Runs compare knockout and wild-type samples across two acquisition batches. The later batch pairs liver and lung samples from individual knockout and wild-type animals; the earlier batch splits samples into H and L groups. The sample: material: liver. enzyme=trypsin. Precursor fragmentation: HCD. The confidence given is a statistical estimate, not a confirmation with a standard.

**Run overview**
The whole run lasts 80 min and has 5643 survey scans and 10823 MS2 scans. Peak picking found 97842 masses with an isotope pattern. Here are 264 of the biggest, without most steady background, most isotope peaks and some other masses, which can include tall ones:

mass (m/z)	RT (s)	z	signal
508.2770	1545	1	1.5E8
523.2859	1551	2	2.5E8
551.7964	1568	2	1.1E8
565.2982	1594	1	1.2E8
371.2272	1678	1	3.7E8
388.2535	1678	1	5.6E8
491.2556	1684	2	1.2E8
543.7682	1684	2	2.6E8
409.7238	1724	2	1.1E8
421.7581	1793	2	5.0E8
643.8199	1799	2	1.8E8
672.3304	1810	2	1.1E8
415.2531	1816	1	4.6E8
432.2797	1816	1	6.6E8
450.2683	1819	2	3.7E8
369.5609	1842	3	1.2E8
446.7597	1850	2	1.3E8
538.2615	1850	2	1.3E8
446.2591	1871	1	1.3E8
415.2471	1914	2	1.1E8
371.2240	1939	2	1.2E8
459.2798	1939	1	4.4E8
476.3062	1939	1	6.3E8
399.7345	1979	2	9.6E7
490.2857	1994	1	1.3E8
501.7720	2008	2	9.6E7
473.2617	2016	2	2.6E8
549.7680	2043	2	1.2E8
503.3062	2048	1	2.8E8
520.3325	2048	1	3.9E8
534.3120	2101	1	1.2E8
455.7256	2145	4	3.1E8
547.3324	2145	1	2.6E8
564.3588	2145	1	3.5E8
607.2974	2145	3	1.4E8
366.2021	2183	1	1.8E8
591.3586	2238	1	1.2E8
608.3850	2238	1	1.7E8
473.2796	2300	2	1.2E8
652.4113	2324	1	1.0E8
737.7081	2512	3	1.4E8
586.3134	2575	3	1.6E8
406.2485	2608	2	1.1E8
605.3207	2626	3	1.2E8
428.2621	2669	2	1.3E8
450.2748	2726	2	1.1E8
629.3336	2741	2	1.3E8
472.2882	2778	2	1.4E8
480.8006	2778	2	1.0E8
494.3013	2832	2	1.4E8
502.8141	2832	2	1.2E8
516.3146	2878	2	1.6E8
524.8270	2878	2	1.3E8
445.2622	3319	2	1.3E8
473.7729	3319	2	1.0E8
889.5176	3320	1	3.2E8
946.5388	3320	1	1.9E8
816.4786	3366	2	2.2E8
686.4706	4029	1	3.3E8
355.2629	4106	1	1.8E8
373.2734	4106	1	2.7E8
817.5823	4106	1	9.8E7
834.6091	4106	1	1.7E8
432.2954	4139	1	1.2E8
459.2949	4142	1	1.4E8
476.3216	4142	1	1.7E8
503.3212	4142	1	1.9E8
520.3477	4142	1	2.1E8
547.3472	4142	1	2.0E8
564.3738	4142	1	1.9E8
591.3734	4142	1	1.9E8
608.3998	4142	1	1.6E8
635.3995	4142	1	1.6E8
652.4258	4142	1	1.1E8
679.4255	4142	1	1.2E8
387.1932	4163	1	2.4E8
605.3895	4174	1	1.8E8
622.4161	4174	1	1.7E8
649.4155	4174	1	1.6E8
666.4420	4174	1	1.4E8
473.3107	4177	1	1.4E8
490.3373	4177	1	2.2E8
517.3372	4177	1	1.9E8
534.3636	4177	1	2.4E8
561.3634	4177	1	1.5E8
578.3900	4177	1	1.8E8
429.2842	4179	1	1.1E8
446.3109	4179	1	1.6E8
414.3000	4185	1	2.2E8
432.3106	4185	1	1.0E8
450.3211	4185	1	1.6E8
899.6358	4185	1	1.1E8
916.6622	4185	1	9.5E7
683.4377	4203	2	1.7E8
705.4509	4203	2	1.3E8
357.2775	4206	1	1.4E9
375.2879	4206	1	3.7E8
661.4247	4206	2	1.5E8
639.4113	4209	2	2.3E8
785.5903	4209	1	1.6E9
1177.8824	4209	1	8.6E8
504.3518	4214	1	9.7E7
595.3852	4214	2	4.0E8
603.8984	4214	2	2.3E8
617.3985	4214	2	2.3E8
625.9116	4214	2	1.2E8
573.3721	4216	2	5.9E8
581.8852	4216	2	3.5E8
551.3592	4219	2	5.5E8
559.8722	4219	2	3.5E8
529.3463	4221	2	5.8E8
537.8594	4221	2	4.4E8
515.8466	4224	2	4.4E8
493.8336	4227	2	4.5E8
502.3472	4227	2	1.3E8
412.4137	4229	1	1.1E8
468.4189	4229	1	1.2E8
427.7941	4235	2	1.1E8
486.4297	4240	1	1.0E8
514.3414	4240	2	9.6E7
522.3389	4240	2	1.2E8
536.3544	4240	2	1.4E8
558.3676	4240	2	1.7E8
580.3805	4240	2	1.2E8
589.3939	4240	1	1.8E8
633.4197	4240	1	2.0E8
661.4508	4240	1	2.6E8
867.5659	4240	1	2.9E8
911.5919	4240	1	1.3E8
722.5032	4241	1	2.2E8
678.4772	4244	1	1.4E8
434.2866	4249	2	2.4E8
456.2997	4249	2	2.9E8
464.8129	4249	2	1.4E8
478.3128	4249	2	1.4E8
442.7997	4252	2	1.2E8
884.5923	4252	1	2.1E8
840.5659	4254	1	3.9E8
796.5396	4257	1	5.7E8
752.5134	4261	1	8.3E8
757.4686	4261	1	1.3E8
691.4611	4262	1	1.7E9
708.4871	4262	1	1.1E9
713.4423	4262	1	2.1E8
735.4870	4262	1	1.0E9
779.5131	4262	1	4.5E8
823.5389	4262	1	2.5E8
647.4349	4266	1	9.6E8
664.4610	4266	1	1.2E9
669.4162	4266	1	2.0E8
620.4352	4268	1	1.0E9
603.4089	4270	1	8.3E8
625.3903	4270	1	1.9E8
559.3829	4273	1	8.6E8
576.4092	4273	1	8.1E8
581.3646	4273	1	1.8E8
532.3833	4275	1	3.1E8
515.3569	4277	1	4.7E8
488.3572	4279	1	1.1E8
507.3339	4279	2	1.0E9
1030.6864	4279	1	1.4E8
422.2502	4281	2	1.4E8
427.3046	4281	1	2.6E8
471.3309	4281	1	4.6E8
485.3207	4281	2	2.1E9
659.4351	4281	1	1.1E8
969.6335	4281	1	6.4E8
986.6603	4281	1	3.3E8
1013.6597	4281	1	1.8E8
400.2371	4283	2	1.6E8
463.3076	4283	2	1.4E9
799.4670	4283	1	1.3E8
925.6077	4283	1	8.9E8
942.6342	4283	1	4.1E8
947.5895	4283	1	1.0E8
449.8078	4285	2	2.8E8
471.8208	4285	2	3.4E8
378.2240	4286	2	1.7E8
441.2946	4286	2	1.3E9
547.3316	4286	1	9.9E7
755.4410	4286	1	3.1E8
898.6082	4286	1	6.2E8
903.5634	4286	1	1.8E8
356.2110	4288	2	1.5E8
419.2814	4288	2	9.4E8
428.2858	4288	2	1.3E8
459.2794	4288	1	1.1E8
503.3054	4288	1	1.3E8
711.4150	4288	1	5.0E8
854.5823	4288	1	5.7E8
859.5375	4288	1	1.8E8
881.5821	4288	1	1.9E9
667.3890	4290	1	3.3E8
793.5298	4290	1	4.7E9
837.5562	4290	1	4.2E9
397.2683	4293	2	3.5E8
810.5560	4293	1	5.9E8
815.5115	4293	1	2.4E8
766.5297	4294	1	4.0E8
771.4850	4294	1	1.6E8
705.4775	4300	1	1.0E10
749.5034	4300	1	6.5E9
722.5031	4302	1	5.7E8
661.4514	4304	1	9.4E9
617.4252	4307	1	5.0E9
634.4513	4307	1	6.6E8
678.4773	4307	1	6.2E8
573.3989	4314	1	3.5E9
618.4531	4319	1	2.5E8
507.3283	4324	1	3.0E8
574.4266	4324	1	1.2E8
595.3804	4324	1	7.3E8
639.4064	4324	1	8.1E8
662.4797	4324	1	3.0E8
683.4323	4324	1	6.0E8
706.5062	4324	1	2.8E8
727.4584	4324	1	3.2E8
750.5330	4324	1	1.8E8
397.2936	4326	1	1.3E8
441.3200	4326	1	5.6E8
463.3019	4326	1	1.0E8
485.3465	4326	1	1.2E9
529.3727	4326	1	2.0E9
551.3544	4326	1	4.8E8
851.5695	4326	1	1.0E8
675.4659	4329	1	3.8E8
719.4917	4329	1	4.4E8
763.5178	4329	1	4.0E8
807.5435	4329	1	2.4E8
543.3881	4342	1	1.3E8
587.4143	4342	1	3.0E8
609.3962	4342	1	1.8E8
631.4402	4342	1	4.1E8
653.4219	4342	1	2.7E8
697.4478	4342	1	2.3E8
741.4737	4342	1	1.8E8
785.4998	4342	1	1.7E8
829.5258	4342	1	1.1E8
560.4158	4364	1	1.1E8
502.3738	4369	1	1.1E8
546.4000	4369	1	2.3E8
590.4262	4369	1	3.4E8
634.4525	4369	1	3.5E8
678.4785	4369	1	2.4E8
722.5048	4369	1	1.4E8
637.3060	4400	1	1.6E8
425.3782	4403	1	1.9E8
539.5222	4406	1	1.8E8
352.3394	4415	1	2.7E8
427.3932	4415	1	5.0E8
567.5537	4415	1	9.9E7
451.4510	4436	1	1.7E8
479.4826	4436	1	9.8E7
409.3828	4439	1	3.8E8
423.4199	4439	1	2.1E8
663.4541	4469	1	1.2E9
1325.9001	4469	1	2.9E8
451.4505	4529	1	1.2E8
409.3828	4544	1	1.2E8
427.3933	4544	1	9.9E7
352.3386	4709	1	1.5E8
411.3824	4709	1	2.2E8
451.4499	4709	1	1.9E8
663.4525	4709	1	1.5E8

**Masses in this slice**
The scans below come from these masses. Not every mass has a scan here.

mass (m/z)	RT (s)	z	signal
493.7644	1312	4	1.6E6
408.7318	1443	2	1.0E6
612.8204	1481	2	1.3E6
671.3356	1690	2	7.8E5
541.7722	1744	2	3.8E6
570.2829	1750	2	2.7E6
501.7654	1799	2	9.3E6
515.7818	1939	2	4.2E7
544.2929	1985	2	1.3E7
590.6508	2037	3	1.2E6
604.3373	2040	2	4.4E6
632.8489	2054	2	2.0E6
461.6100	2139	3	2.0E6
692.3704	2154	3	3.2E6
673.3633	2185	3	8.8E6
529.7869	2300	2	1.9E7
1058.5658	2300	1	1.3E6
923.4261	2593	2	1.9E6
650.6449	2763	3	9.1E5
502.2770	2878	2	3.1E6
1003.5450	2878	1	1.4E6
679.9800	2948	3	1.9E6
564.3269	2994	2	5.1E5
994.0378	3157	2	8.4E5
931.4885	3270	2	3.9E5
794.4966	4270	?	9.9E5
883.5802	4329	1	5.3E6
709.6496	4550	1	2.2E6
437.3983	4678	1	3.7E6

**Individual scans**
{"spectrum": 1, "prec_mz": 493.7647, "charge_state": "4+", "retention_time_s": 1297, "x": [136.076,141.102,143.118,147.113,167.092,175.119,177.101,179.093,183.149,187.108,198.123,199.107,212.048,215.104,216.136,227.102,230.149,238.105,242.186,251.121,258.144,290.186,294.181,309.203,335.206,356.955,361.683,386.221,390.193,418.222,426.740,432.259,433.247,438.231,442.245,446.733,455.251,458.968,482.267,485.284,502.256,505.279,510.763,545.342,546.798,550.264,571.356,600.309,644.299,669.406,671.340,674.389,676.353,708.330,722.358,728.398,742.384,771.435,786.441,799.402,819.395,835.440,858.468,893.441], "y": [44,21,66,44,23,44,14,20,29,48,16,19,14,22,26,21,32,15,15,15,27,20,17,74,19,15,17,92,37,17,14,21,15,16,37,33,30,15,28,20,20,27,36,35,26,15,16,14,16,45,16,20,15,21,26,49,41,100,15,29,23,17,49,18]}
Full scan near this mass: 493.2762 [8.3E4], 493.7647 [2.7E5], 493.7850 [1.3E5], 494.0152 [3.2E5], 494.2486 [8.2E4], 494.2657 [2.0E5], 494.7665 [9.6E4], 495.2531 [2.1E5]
Peak labels:
147.11: y1 +K
600.31: y5
799.40: y7 +AQ
505.28: y9^2 +PL
722.36: b7
361.68: b7^2
835.44: b8 +I
418.22: b8^2
230.15: y2-18
Candidates, best first:
  KGQHAAEIQPLAQSH[+57.0215]ATK (very low, 30%)
  none of these (moderate, 70%)

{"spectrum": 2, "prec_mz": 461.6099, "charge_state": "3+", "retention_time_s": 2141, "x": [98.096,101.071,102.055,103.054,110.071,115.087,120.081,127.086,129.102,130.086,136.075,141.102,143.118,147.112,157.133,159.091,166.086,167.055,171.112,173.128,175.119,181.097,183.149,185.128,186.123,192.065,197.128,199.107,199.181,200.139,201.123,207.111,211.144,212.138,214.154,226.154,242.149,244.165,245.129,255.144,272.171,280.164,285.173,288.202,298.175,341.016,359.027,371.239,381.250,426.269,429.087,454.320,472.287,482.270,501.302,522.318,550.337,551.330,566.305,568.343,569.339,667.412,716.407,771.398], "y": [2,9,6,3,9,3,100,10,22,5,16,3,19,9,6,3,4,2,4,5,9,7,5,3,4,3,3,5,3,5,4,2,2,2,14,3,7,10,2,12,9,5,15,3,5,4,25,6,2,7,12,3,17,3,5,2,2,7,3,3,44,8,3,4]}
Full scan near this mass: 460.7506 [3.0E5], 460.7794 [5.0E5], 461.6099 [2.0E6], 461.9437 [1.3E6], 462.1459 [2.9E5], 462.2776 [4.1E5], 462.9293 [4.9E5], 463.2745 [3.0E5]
Peak labels:
175.12: y1 +R
272.17: y2 +P
371.24: y3 +V
186.12: y3^2
472.29: y4 +T
569.34: y5 +P
285.17: y5^2
716.41: y6 +F
242.15: b2 +[+57.0215]-AL
568.34: b5 +KPT
667.41: b6 +V
255.14: y2-17
551.33: y5-18
550.34: b5-18
101.07: a1
214.15: a2
171.11: internal PT-28
173.13: internal TV-28
181.10: internal PT-18
197.13: internal VP
199.11: internal PT
201.12: internal TV
226.15: internal KP
245.13: internal FP
280.16: internal PTV-18
298.18: internal PTV
426.27: internal KPTV
120.08: imm(F)
Candidates, best first:
  [+57.0215]-ALKPTVFPTVPR (moderate, 65%)
  none of these (very low, 35%)

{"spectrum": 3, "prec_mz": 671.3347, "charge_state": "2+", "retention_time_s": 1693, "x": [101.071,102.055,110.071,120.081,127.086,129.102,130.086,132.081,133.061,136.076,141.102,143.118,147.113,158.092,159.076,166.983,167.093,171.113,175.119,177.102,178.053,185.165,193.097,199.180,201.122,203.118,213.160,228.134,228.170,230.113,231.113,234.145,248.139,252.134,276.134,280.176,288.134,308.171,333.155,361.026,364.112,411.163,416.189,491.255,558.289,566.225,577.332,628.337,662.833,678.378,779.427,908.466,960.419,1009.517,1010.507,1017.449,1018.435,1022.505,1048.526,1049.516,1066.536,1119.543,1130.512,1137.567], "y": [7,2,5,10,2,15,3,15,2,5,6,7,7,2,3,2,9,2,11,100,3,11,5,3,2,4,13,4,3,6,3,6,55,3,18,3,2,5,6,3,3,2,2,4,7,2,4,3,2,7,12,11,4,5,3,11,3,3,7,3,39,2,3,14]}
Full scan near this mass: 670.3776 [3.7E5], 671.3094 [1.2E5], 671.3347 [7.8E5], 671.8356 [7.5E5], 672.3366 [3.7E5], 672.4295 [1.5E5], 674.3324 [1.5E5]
Peak labels:
175.12: y1 +R
577.33: y5
678.38: y6 +T
779.43: y7 +T
908.47: y8 +E
1009.52: y9 +T
1066.54: y10 +G
1137.57: y11 +A
276.13: b3 +FGA
333.16: b4 +G
158.09: y1-17
1048.53: y10-18
1049.52: y10-17
416.19: b5-18
177.10: a2
248.14: a3
159.08: internal GT
230.11: internal AGT
102.06: imm(E)
120.08: imm(F)
Candidates, best first:
  FGAGTETTSTTLR (very high, 99%)

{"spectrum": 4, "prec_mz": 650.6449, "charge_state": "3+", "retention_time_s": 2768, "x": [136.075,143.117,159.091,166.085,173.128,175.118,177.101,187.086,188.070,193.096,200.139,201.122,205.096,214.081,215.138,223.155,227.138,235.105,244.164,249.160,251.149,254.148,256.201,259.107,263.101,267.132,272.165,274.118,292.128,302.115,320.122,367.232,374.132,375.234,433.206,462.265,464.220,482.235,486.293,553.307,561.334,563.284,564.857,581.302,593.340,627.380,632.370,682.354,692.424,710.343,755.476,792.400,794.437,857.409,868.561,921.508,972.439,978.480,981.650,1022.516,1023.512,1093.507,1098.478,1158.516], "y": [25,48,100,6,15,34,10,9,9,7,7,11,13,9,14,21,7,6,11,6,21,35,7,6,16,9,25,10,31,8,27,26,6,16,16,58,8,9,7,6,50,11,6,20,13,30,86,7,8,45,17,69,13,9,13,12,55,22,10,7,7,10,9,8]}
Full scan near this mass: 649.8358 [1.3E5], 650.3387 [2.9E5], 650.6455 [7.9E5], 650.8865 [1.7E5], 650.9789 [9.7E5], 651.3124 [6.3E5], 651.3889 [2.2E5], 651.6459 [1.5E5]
Peak labels:
175.12: y1 +R
375.23: y3 +SI
462.27: y4 +S
561.33: y5 +V
632.37: y6 +A
792.40: y7 +C[+57.0215]
978.48: y8 +W
1093.51: y9 +D
251.15: b2 +HI
482.24: b5 +GSS
581.30: b6 +V
710.34: b7 +E
857.41: b8 +F
972.44: b9 +D
1158.52: b10 +W
272.17: y5-18^2
464.22: b5-18
223.16: a2
553.31: a6
173.13: internal SI-28
201.12: internal SI
235.11: internal FD-28
263.10: internal FD
274.12: internal DW-28
302.12: internal DW
159.09: imm(W)
Candidates, best first:
  HIGSSVEFDWC[+57.0215]AVSSIR (very high, 99%)

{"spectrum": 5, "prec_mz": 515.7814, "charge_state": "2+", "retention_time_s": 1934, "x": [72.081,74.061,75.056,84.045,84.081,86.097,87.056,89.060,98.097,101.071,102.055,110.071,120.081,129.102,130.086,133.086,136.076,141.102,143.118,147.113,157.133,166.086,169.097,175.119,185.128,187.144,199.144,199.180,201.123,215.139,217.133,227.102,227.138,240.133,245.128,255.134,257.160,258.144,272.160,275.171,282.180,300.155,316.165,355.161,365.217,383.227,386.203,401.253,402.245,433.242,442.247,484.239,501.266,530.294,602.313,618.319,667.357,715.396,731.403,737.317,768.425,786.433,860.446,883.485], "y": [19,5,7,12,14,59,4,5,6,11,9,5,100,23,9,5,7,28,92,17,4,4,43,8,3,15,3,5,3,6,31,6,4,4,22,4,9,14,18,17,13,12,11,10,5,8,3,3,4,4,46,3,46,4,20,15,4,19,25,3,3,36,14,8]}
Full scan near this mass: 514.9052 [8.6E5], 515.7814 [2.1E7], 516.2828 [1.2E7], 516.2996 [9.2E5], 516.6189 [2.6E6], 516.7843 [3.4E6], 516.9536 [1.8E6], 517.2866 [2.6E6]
Peak labels:
147.11: y1 +K
275.17: y2 +Q
501.27: y4 +PE
602.31: y5 +T
715.40: y6 +L
786.43: y7 +A
883.49: y8 +P
442.25: y8^2
245.13: b2 +FP
316.17: b3 +A
530.29: b5 +LT
129.10: y1-18
130.09: y1-17
257.16: y2-18
258.14: y2-17
386.20: y3-18
484.24: y4-17
768.43: y7-18
433.24: y8-18^2
217.13: a2
141.10: internal PA-28
157.13: internal AL-28
169.10: internal PA
185.13: internal AL
187.14: internal LT-28
215.14: internal LT
227.10: internal PE
282.18: internal PAL
355.16: internal PEQ
383.23: internal PALT
74.06: imm(T)
84.05: imm(E-18)
84.08: imm(K-17)
86.10: imm(L/I)
101.07: imm(Q)
102.06: imm(E)
120.08: imm(F)
Candidates, best first:
  FPALTPEQK (very high, 99%)

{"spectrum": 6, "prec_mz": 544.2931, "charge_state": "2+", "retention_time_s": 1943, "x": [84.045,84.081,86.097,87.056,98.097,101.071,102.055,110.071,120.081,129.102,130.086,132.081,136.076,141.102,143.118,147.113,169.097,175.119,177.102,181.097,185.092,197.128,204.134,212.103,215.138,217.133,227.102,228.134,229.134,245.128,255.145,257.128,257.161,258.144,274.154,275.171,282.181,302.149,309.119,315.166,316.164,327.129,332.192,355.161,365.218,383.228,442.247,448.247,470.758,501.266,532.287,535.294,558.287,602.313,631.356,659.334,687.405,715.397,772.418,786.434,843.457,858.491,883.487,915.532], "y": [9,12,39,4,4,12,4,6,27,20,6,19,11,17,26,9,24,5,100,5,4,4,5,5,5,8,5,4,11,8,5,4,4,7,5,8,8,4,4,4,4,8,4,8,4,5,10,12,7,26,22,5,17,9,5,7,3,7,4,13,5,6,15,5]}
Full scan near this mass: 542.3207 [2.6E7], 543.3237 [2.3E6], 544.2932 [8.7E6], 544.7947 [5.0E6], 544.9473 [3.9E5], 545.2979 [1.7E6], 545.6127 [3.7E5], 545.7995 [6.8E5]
Relative to scan 5, the neutral mass is about 57.02 Da heavier. Recurring here: that scan's y1, y2, y4, y5, y6, y7, y8 and y8^2. Moved by the same mass: that scan's b2 to 302.15.
Peak labels:
147.11: y1 +K
275.17: y2 +Q
501.27: y4 +PE
602.31: y5 +T
715.40: y6 +L
786.43: y7 +A
883.49: y8 +P
442.25: y8^2
302.15: b2 +[+57.0215]-FP
129.10: y1-18
130.09: y1-17
257.16: y2-18
258.14: y2-17
177.10: a1
274.15: a2
141.10: internal PA-28
169.10: internal PA
197.13: internal LT-18
215.14: internal LT
227.10: internal PE
282.18: internal PAL
355.16: internal PEQ
383.23: internal PALT
84.05: imm(E-18)
84.08: imm(K-17)
86.10: imm(L/I)
101.07: imm(Q)
102.06: imm(E)
120.08: imm(F)
Candidates, best first:
  [+57.0215]-FPALTPEQK (moderate, 70%)
  none of these (very low, 30%)

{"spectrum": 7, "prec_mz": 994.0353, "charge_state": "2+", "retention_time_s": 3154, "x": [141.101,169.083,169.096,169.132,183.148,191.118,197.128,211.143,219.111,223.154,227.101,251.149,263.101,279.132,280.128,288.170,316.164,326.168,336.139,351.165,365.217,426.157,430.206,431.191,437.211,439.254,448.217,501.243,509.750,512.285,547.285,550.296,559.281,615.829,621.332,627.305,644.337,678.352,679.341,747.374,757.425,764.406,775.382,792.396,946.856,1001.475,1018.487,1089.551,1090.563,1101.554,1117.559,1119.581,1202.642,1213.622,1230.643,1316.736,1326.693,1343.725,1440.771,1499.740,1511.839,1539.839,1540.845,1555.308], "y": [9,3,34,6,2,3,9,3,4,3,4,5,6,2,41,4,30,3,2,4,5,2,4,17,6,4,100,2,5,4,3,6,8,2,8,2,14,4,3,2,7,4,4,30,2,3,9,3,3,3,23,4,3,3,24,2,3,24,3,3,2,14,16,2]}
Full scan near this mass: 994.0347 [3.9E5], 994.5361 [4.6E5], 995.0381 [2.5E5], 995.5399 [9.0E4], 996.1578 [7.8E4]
Peak labels:
280.13: y2 +FN
351.17: y3 +A
448.22: y4 +P
547.29: y5 +V
644.34: y6 +P
757.43: y7 +L
251.15: b2 +HI
437.21: b4 +AD
550.30: b5 +L
621.33: b6 +A
678.35: b7 +G
792.40: b8 +N
1018.49: b10 +PE
509.75: b10^2
1117.56: b11 +V
559.28: b11^2
1230.64: b12 +I
615.83: b12^2
1343.73: b13 +L
1440.77: b14 +P
1539.84: b15 +V
263.10: y2-17
430.21: y4-18
431.19: y4-17
627.31: y6-17
1213.62: b12-17
1326.69: b13-17
223.15: a2
764.41: a8
1202.64: a12
141.10: internal PA-28
169.10: internal PA
169.13: internal PV-28
183.15: internal LP-28
191.12: internal AF-28
197.13: internal PV
211.14: internal LP
219.11: internal AF
227.10: internal PE
316.16: internal PAF
326.17: internal PEV
365.22: internal PVPA
439.25: internal PEVI
512.29: internal PVPAF
1540.85: b15+i
Candidates, best first:
  HIADLAGNPEVILPVPAFN (very high, 99%)

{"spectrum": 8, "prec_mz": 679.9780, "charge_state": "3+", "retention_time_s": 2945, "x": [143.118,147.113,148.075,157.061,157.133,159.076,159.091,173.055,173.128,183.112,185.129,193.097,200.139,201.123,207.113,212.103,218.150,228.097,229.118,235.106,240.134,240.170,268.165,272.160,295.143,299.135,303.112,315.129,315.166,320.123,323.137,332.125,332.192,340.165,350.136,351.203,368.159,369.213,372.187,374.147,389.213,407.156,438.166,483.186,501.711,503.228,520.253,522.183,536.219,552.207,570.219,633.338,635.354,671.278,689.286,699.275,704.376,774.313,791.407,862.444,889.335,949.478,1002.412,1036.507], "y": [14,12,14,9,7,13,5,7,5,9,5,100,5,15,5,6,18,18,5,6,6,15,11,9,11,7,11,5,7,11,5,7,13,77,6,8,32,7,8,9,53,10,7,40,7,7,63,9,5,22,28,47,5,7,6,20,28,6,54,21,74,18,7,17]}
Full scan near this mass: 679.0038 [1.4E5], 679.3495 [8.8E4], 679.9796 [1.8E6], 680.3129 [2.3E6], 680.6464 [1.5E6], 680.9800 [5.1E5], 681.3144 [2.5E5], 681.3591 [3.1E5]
Peak labels:
147.11: y1 +K
218.15: y2 +A
332.19: y3 +N
389.21: y4 +G
520.25: y5 +M
633.34: y6 +I
704.38: y7 +A
791.41: y8 +S
862.44: y9 +A
949.48: y10 +S
1036.51: y11 +S
368.16: b2 +[+57.0215]-YF
483.19: b3 +D
570.22: b4 +S
774.31: b6 +FG
889.34: b7 +D
1002.41: b8 +L
200.14: y2-18
201.12: y2-17
315.17: y3-17
372.19: y4-17
503.23: y5-17
552.21: b4-18
699.28: b5-18
193.10: a1
340.17: a2
157.13: internal AI-28
159.08: internal SA
173.06: internal GD
185.13: internal AI
207.11: internal SF-28
229.12: internal DL
235.11: internal SF
272.16: internal SAI
303.11: internal MGN
320.12: internal FGD
332.13: internal FDS-18
350.14: internal FDS
374.15: internal MGNA
407.16: internal DSFG
Candidates, best first:
  [+57.0215]-YFDSFGDLSSASAIMGNAK (moderate, 75%)
  none of these (very low, 25%)

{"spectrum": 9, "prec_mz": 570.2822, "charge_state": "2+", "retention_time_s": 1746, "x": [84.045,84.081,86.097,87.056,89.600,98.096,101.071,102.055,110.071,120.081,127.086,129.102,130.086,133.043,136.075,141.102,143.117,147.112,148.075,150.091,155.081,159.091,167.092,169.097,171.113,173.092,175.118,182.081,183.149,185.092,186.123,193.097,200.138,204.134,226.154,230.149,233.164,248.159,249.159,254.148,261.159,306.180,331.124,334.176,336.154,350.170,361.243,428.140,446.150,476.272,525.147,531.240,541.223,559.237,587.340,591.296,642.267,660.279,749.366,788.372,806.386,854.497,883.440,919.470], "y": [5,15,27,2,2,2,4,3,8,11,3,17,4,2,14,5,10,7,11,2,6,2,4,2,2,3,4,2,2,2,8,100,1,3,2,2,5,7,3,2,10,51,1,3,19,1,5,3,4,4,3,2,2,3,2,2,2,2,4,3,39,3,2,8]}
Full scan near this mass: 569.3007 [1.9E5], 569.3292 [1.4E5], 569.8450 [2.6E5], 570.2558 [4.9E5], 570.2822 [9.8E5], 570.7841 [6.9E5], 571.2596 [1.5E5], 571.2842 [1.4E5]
Peak labels: nothing assigned
Candidates, best first: unidentified

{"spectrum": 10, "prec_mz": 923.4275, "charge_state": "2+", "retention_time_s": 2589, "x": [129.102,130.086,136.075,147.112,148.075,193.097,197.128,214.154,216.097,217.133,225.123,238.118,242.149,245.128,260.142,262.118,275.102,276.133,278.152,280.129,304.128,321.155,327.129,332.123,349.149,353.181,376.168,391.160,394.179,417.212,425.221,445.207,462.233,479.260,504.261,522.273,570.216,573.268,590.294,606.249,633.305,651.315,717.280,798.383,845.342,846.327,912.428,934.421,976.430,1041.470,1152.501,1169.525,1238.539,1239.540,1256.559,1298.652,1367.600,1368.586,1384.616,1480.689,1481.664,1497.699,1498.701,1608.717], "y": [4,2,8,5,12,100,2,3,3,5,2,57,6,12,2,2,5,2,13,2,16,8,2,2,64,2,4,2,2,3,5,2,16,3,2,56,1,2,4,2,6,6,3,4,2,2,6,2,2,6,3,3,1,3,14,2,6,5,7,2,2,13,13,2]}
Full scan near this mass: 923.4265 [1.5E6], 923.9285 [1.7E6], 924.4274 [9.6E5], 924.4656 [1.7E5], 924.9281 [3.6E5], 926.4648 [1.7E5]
Peak labels:
147.11: y1 +K
278.15: y2 +M
425.22: y3 +F
522.27: y4 +P
651.32: y5 +E
798.38: y6 +F
912.43: y7 +N
1041.47: y8 +E
1169.53: y9 +Q
1256.56: y10 +S
1384.62: y11 +Q
1497.70: y12 +L
349.15: b2 +[+57.0215]-YQ
462.23: b3 +L
590.29: b4 +Q
934.42: b7 +SQE
129.10: y1-18
130.09: y1-17
260.14: y2-18
504.26: y4-18
633.31: y5-18
1152.50: y9-17
1238.54: y10-18
1239.54: y10-17
1367.60: y11-17
1608.72: y13-17
332.12: b2-17
445.21: b3-17
573.27: b4-17
193.10: a1
321.16: a2
214.15: internal QL-28
216.10: internal QS
217.13: internal PF-28
242.15: internal QL
245.13: internal PF
262.12: internal NF
376.17: internal PFM
391.16: internal ENF
136.08: imm(Y)
1498.70: y12+i
Candidates, best first:
  [+57.0215]-YQLQSQENFEPFMK (low, 60%)
  none of these (low, 40%)

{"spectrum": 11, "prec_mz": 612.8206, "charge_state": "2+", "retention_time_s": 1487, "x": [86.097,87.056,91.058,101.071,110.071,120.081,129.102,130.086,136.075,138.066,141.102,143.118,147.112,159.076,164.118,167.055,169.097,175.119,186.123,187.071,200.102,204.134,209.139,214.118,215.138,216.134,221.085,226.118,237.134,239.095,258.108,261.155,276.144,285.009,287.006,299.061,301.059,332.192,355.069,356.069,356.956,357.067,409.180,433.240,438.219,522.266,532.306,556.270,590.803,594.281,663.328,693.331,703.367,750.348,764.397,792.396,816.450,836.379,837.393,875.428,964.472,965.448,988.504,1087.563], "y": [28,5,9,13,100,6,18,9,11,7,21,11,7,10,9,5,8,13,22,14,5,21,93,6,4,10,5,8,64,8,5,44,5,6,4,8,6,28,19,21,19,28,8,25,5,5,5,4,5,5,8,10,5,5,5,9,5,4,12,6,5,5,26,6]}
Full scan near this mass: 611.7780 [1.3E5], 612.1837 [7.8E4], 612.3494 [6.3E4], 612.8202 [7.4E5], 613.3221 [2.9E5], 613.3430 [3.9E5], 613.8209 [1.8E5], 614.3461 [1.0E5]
Peak labels: nothing assigned
Candidates, best first: none found

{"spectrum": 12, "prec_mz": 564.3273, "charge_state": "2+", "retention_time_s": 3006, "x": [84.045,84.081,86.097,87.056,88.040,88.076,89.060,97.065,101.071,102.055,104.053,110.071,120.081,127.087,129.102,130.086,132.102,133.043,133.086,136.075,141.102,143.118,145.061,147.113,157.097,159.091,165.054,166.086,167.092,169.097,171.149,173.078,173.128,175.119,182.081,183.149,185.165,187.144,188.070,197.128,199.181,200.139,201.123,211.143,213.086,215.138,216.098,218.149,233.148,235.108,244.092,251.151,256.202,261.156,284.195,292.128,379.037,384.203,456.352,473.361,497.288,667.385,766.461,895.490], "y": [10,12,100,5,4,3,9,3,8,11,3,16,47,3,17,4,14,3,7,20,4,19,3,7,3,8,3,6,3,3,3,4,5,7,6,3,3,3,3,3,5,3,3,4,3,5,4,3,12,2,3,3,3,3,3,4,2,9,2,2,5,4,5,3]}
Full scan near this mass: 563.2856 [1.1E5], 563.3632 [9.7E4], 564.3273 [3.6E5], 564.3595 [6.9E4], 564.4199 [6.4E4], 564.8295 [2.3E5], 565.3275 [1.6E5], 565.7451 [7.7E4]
Peak labels:
132.10: y1 +L
233.15: y2 +T
384.20: b3 +VFH
497.29: b4 +L
667.39: b6 +LG
766.46: b7 +V
215.14: y2-18
129.10: internal GV-28
157.10: internal GV
251.15: internal HL
284.20: internal LLG
84.05: imm(E-18)
86.10: imm(L/I)
102.06: imm(E)
110.07: imm(H)
120.08: imm(F)
Candidates, best first:
  VFHLLGVETL (moderate, 80%)
  none of these (very low, 20%)

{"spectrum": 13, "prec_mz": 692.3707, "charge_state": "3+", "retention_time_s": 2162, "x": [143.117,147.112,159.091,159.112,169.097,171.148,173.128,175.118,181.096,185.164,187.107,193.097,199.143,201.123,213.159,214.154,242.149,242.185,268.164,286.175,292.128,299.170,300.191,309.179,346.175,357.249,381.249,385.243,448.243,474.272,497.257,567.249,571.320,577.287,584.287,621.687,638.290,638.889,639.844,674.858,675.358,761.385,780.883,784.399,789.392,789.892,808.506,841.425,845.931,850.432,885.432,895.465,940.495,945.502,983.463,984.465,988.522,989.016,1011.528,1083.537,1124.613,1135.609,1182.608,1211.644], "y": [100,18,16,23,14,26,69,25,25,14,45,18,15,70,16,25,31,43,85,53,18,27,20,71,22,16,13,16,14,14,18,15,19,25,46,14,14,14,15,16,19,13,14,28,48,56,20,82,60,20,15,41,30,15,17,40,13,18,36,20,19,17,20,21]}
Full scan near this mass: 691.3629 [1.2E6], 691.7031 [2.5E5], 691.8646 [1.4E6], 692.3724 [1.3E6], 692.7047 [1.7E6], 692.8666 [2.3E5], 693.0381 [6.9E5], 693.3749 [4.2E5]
Peak labels:
175.12: y1 +R
497.26: y4 +GH[+57.0215]A
584.29: y5 +S
784.40: y7 +SI
841.43: y8 +G
940.50: y9 +V
1011.53: y10 +A
1124.61: y11 +L
1211.64: y12 +S
674.86: y13^2 +H
789.39: y16^2 +GGD
845.93: y17^2 +L
895.47: y18^2 +V
988.52: y20^2 +SV
187.11: b2 +VS
286.18: b3 +V
385.24: b4 +V
1135.61: b12
780.88: y16-17^2
169.10: b2-18
268.16: b3-18
159.11: a2
357.25: a4
171.15: internal VV-28
173.13: internal SL-28
185.16: internal VL-28
199.14: internal VV
201.12: internal SL
213.16: internal VL
675.36: y13^2+i
789.89: y16^2+i
989.02: y20^2+i
Candidates, best first:
  VSVVLGGDHSLAVGSISGH[+57.0215]AR (moderate, 70%)
  none of these (very low, 30%)

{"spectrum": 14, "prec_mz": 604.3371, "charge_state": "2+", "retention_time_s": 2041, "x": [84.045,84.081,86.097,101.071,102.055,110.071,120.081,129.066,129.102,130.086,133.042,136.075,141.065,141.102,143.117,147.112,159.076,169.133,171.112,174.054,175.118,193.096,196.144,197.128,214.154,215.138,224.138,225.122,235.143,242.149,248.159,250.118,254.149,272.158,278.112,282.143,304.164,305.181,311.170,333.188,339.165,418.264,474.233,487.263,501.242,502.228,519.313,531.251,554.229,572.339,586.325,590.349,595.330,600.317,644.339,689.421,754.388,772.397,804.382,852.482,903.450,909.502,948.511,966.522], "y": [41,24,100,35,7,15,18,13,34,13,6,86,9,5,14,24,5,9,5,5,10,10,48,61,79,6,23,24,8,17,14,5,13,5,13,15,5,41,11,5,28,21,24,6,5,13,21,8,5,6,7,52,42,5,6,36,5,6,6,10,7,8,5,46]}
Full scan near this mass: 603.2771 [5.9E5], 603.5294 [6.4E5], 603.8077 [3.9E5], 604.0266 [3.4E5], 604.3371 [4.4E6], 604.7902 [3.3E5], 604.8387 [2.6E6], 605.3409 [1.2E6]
Peak labels:
147.11: y1 +K
248.16: y2 +T
305.18: y3 +G
418.26: y4 +I
519.31: y5 +T
590.35: y6 +A
689.42: y7 +V
852.48: y8 +Y
909.50: y9 +G
966.52: y10 +G
242.15: b2 +QL
129.10: y1-18
130.09: y1-17
572.34: y6-18
948.51: y10-18
224.14: b2-18
225.12: b2-17
282.14: b3-17
339.17: b4-17
501.24: b5-18
502.23: b5-17
600.32: b6-18
772.40: b8-18
101.07: a1
214.15: a2
595.33: p-18^2
141.07: internal GT-18
143.12: internal LG-28
159.08: internal GT
171.11: internal LG
197.13: internal TI-18
215.14: internal TI
254.15: internal VAT-18
272.16: internal VAT
278.11: internal GGY
84.05: imm(Q-17)
84.08: imm(K-17)
86.10: imm(L/I)
136.08: imm(Y)
Candidates, best first:
  QLGGYVATIGTK (very high, 99%)

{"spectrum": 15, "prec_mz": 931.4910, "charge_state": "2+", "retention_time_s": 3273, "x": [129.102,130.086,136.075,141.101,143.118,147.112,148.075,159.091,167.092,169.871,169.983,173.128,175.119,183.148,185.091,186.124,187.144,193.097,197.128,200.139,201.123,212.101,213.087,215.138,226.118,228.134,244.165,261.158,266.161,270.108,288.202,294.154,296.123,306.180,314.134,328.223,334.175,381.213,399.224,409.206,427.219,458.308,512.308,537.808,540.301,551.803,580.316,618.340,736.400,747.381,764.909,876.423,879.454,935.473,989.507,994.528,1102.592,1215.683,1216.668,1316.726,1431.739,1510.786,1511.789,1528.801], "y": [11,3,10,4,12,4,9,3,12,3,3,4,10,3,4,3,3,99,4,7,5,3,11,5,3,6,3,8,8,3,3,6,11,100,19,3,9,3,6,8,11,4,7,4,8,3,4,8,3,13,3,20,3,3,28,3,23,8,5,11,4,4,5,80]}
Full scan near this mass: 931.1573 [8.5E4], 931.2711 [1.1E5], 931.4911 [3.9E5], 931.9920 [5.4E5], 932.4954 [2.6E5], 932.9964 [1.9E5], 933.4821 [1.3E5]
Peak labels:
175.12: y1 +R
288.20: y2 +L
458.31: y4 +GL
618.34: y5 +C[+57.0215]
747.38: y6 +E
876.42: y7 +E
989.51: y8 +L
1102.59: y9 +L
551.80: y9^2
1215.68: y10 +L
1316.73: y11 +T
1431.74: y12 +D
1528.80: y13 +P
764.91: y13^2
334.18: b2 +[+57.0215]-YL
1510.79: y13-18
1511.79: y13-17
193.10: a1
306.18: a2
185.09: internal PD-28
187.14: internal TL-28
197.13: internal TL-18
213.09: internal PD
215.14: internal TL
296.12: internal PDT-18
314.13: internal PDT
328.22: internal TLL
427.22: internal LPDT
540.30: internal PDTLL
136.08: imm(Y)
Candidates, best first:
  [+57.0215]-YLPDTLLLEEC[+57.0215]GLLR (moderate, 65%)
  none of these (very low, 35%)

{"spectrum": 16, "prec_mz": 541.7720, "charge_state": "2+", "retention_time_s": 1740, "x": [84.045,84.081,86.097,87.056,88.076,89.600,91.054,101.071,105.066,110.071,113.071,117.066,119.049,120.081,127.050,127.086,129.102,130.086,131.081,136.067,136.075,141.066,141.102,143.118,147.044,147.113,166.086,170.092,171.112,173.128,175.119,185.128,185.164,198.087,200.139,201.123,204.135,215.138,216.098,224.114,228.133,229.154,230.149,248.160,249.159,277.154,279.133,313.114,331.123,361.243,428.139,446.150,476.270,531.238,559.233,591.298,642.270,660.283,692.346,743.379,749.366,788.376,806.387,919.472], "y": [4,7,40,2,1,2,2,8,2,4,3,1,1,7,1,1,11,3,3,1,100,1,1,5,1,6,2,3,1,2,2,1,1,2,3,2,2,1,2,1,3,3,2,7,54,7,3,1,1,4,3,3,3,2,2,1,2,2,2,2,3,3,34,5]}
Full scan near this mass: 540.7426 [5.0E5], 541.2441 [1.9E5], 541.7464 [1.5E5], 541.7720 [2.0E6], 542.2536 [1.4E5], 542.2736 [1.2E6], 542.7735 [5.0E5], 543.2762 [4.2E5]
Peak labels:
147.11: y1 +K
248.16: y2 +T
361.24: y3 +L
476.27: y4 +D
591.30: y5 +D
692.35: y6 +T
749.37: y7 +G
806.39: y8 +G
919.47: y9 +L
277.15: b2 +YL
129.10: y1-18
130.09: y1-17
230.15: y2-18
788.38: y8-18
249.16: a2
143.12: internal LG-28
171.11: internal LG
198.09: internal GGT-18
215.14: internal LT
216.10: internal GGT
228.13: internal LGG
331.12: internal GGTD
84.08: imm(K-17)
86.10: imm(L/I)
136.08: imm(Y)
Candidates, best first:
  YLGGTDDLTK (very high, 99%)

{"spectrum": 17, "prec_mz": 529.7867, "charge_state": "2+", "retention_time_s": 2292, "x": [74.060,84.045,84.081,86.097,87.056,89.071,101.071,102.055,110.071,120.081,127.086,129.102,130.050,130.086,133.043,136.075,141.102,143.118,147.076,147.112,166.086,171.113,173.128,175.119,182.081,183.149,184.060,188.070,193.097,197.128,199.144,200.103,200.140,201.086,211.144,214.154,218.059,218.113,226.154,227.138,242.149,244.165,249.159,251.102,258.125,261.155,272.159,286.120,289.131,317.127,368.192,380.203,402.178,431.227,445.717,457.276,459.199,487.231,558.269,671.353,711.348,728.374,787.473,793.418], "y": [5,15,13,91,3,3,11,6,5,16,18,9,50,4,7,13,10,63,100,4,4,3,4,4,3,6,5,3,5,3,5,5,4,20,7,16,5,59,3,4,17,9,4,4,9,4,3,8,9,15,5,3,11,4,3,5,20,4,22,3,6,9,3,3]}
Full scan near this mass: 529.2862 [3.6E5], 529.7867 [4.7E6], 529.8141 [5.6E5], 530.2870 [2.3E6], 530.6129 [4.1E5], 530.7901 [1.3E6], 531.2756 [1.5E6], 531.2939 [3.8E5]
Peak labels:
147.08: y1 +Q
218.11: y2 +A
171.11: b1 +[+57.0215]-L
242.15: b2 +A
402.18: b3 +C[+57.0215]
459.20: b4 +G
558.27: b5 +V
671.35: b6 +I
728.37: b7 +G
130.05: y1-17
200.10: y2-18
201.09: y2-17
143.12: a1
214.15: a2
218.06: internal C[+57.0215]G
317.13: internal C[+57.0215]GV
84.05: imm(Q-17)
86.10: imm(L/I)
101.07: imm(Q)
133.04: imm(C(cam))
Candidates, best first:
  [+57.0215]-LAC[+57.0215]GVIGIAQ (high, 90%)

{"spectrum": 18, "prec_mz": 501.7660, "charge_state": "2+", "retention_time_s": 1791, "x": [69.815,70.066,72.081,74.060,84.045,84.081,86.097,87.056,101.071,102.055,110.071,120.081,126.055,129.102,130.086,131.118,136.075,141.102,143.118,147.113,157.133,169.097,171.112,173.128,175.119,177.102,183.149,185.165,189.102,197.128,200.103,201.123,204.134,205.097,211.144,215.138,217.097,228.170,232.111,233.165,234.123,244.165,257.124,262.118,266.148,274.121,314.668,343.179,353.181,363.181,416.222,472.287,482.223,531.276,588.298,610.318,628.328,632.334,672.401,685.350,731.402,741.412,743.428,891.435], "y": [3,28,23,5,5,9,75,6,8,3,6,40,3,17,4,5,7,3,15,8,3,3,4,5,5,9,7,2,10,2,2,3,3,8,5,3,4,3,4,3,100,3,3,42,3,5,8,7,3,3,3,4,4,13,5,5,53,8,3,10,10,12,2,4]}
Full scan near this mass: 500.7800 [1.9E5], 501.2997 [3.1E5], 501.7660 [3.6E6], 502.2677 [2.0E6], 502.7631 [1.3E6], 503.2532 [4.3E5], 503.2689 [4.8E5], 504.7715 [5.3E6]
Peak labels: nothing assigned
Candidates, best first: none found

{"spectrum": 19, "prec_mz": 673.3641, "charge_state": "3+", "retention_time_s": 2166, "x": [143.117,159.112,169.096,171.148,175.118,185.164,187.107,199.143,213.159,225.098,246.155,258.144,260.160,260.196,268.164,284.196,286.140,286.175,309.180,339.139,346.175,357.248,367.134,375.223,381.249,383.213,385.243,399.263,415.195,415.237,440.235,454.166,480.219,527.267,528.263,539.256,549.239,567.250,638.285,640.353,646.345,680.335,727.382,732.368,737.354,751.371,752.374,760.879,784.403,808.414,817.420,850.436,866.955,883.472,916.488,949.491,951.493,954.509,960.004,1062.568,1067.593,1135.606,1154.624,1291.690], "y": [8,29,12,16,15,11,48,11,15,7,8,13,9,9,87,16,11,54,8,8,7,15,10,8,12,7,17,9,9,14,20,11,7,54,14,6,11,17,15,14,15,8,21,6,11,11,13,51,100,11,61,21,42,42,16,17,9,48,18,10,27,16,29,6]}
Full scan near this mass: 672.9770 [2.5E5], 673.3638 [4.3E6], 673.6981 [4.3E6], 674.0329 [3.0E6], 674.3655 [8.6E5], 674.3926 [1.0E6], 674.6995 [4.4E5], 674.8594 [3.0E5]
Peak labels:
175.12: y1 +R
246.16: y2 +A
383.21: y3 +H
440.24: y4 +G
527.27: y5 +S
640.35: y6 +I
727.38: y7 +S
784.40: y8 +G
883.47: y9 +V
954.51: y10 +A
1067.59: y11 +L
1154.62: y12 +S
732.37: y15^2 +GDH
760.88: y16^2 +G
817.42: y17^2 +L
866.96: y18^2 +V
916.49: y19^2 +V
960.00: y20^2 +S
187.11: b2 +VS
286.18: b3 +V
385.24: b4 +V
951.49: b10
1135.61: b12 +LA
1291.69: b14 +VG
646.35: b14^2
808.41: y17-18^2
169.10: b2-18
268.16: b3-18
159.11: a2
357.25: a4
171.15: internal VV-28
185.16: internal VL-28
199.14: internal VV
213.16: internal VL
225.10: internal HS
258.14: internal GSI
284.20: internal LAV
367.13: internal GGDH
Candidates, best first:
  VSVVLGGDHSLAVGSISGHAR (very high, 99%)

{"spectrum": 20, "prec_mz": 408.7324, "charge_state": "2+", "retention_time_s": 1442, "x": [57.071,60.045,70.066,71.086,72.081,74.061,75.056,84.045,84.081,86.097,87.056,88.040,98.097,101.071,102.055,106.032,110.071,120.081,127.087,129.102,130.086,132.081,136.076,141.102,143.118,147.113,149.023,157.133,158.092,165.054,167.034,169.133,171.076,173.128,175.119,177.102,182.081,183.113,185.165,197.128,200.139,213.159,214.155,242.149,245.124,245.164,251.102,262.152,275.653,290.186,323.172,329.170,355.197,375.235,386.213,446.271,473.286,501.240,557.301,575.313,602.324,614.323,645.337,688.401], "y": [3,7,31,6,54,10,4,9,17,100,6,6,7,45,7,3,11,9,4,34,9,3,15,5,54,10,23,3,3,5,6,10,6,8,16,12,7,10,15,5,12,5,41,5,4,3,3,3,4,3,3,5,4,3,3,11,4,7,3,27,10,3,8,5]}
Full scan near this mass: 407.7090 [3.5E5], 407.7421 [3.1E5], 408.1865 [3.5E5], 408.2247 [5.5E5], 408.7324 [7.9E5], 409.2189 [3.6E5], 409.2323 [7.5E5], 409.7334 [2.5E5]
Peak labels:
175.12: y1 +R
262.15: y2 +S
375.24: y3 +I
446.27: y4 +A
575.31: y5 +E
688.40: y6 +L
242.15: b2 +[+57.0215]-AL
158.09: y1-17
245.12: y2-17
557.30: y5-18
101.07: a1
214.16: a2
60.05: imm(S)
84.05: imm(E-18)
86.10: imm(L/I)
102.06: imm(E)
Candidates, best first:
  [+57.0215]-ALEAISR (moderate, 70%)
  none of these (very low, 30%)

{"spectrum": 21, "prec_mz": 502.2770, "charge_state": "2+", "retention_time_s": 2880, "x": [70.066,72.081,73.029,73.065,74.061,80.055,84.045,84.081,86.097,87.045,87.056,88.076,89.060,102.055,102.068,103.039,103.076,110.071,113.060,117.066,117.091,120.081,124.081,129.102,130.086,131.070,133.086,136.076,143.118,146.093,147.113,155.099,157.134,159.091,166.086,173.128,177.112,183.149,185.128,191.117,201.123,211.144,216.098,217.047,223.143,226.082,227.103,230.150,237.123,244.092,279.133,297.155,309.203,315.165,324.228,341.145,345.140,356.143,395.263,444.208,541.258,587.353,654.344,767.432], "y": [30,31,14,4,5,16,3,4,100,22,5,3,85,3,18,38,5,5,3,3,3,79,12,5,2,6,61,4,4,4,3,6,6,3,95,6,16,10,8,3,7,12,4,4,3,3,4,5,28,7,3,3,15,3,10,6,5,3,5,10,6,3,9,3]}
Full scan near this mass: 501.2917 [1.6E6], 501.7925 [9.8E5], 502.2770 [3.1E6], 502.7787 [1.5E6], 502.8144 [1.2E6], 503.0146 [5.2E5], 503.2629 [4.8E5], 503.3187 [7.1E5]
Peak labels:
166.09: y1 +F
237.12: y2 +A
201.12: b2 +VT
315.17: b3 +N
444.21: b4 +E
541.26: b5 +P
654.34: b6 +I
767.43: b7 +L
297.16: b3-18
173.13: a2
157.13: internal LA-28
183.15: internal PI-28
185.13: internal LA
211.14: internal PI
216.10: internal TN
226.08: internal NE-18
227.10: internal EP
244.09: internal NE
324.23: internal PIL
341.15: internal NEP
345.14: internal TNE
395.26: internal PILA
70.07: imm(P)
72.08: imm(V)
74.06: imm(T)
84.05: imm(E-18)
86.10: imm(L/I)
87.06: imm(N)
102.06: imm(E)
120.08: imm(F)
Candidates, best first:
  VTNEPILAF (very high, 99%)

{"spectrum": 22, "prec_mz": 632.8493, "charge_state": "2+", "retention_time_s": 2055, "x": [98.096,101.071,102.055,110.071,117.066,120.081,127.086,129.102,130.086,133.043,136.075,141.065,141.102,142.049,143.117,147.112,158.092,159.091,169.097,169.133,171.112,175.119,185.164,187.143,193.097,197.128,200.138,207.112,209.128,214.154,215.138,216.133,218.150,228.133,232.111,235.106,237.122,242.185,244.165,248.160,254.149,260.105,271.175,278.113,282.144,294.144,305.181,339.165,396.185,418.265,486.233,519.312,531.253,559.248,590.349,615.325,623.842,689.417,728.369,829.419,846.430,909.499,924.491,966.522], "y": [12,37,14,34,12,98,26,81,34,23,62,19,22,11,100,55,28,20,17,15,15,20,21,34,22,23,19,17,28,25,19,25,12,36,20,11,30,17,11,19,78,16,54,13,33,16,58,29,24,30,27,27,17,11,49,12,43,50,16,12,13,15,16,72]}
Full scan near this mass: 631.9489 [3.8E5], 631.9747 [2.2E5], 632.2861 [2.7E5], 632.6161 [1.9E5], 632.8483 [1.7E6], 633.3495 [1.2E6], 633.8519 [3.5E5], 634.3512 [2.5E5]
Peak labels: nothing assigned
Candidates, best first: not identified

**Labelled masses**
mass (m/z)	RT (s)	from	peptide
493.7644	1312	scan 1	KGQHAAEIQPLAQSH[+57.0215]ATK (only a guess)
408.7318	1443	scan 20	[+57.0215]-ALEAISR (uncertain)
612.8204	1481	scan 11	unknown
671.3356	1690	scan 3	FGAGTETTSTTLR
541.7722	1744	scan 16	YLGGTDDLTK
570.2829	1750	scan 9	unknown
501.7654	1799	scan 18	unknown
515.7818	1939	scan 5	FPALTPEQK
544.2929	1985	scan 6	[+57.0215]-FPALTPEQK (uncertain)
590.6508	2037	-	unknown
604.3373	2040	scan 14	QLGGYVATIGTK
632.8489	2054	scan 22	unknown
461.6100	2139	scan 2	[+57.0215]-ALKPTVFPTVPR (uncertain)
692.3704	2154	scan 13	VSVVLGGDHSLAVGSISGH[+57.0215]AR (uncertain)
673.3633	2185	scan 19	VSVVLGGDHSLAVGSISGHAR
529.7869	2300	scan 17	[+57.0215]-LAC[+57.0215]GVIGIAQ
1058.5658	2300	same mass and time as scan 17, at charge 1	[+57.0215]-LAC[+57.0215]GVIGIAQ
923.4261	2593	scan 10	[+57.0215]-YQLQSQENFEPFMK (uncertain)
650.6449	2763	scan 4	HIGSSVEFDWC[+57.0215]AVSSIR
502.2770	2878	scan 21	VTNEPILAF
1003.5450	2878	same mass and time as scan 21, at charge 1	VTNEPILAF
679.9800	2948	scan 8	[+57.0215]-YFDSFGDLSSASAIMGNAK (uncertain)
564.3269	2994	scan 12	VFHLLGVETL (uncertain)
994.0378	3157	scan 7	HIADLAGNPEVILPVPAFN
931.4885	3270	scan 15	[+57.0215]-YLPDTLLLEEC[+57.0215]GLLR (uncertain)
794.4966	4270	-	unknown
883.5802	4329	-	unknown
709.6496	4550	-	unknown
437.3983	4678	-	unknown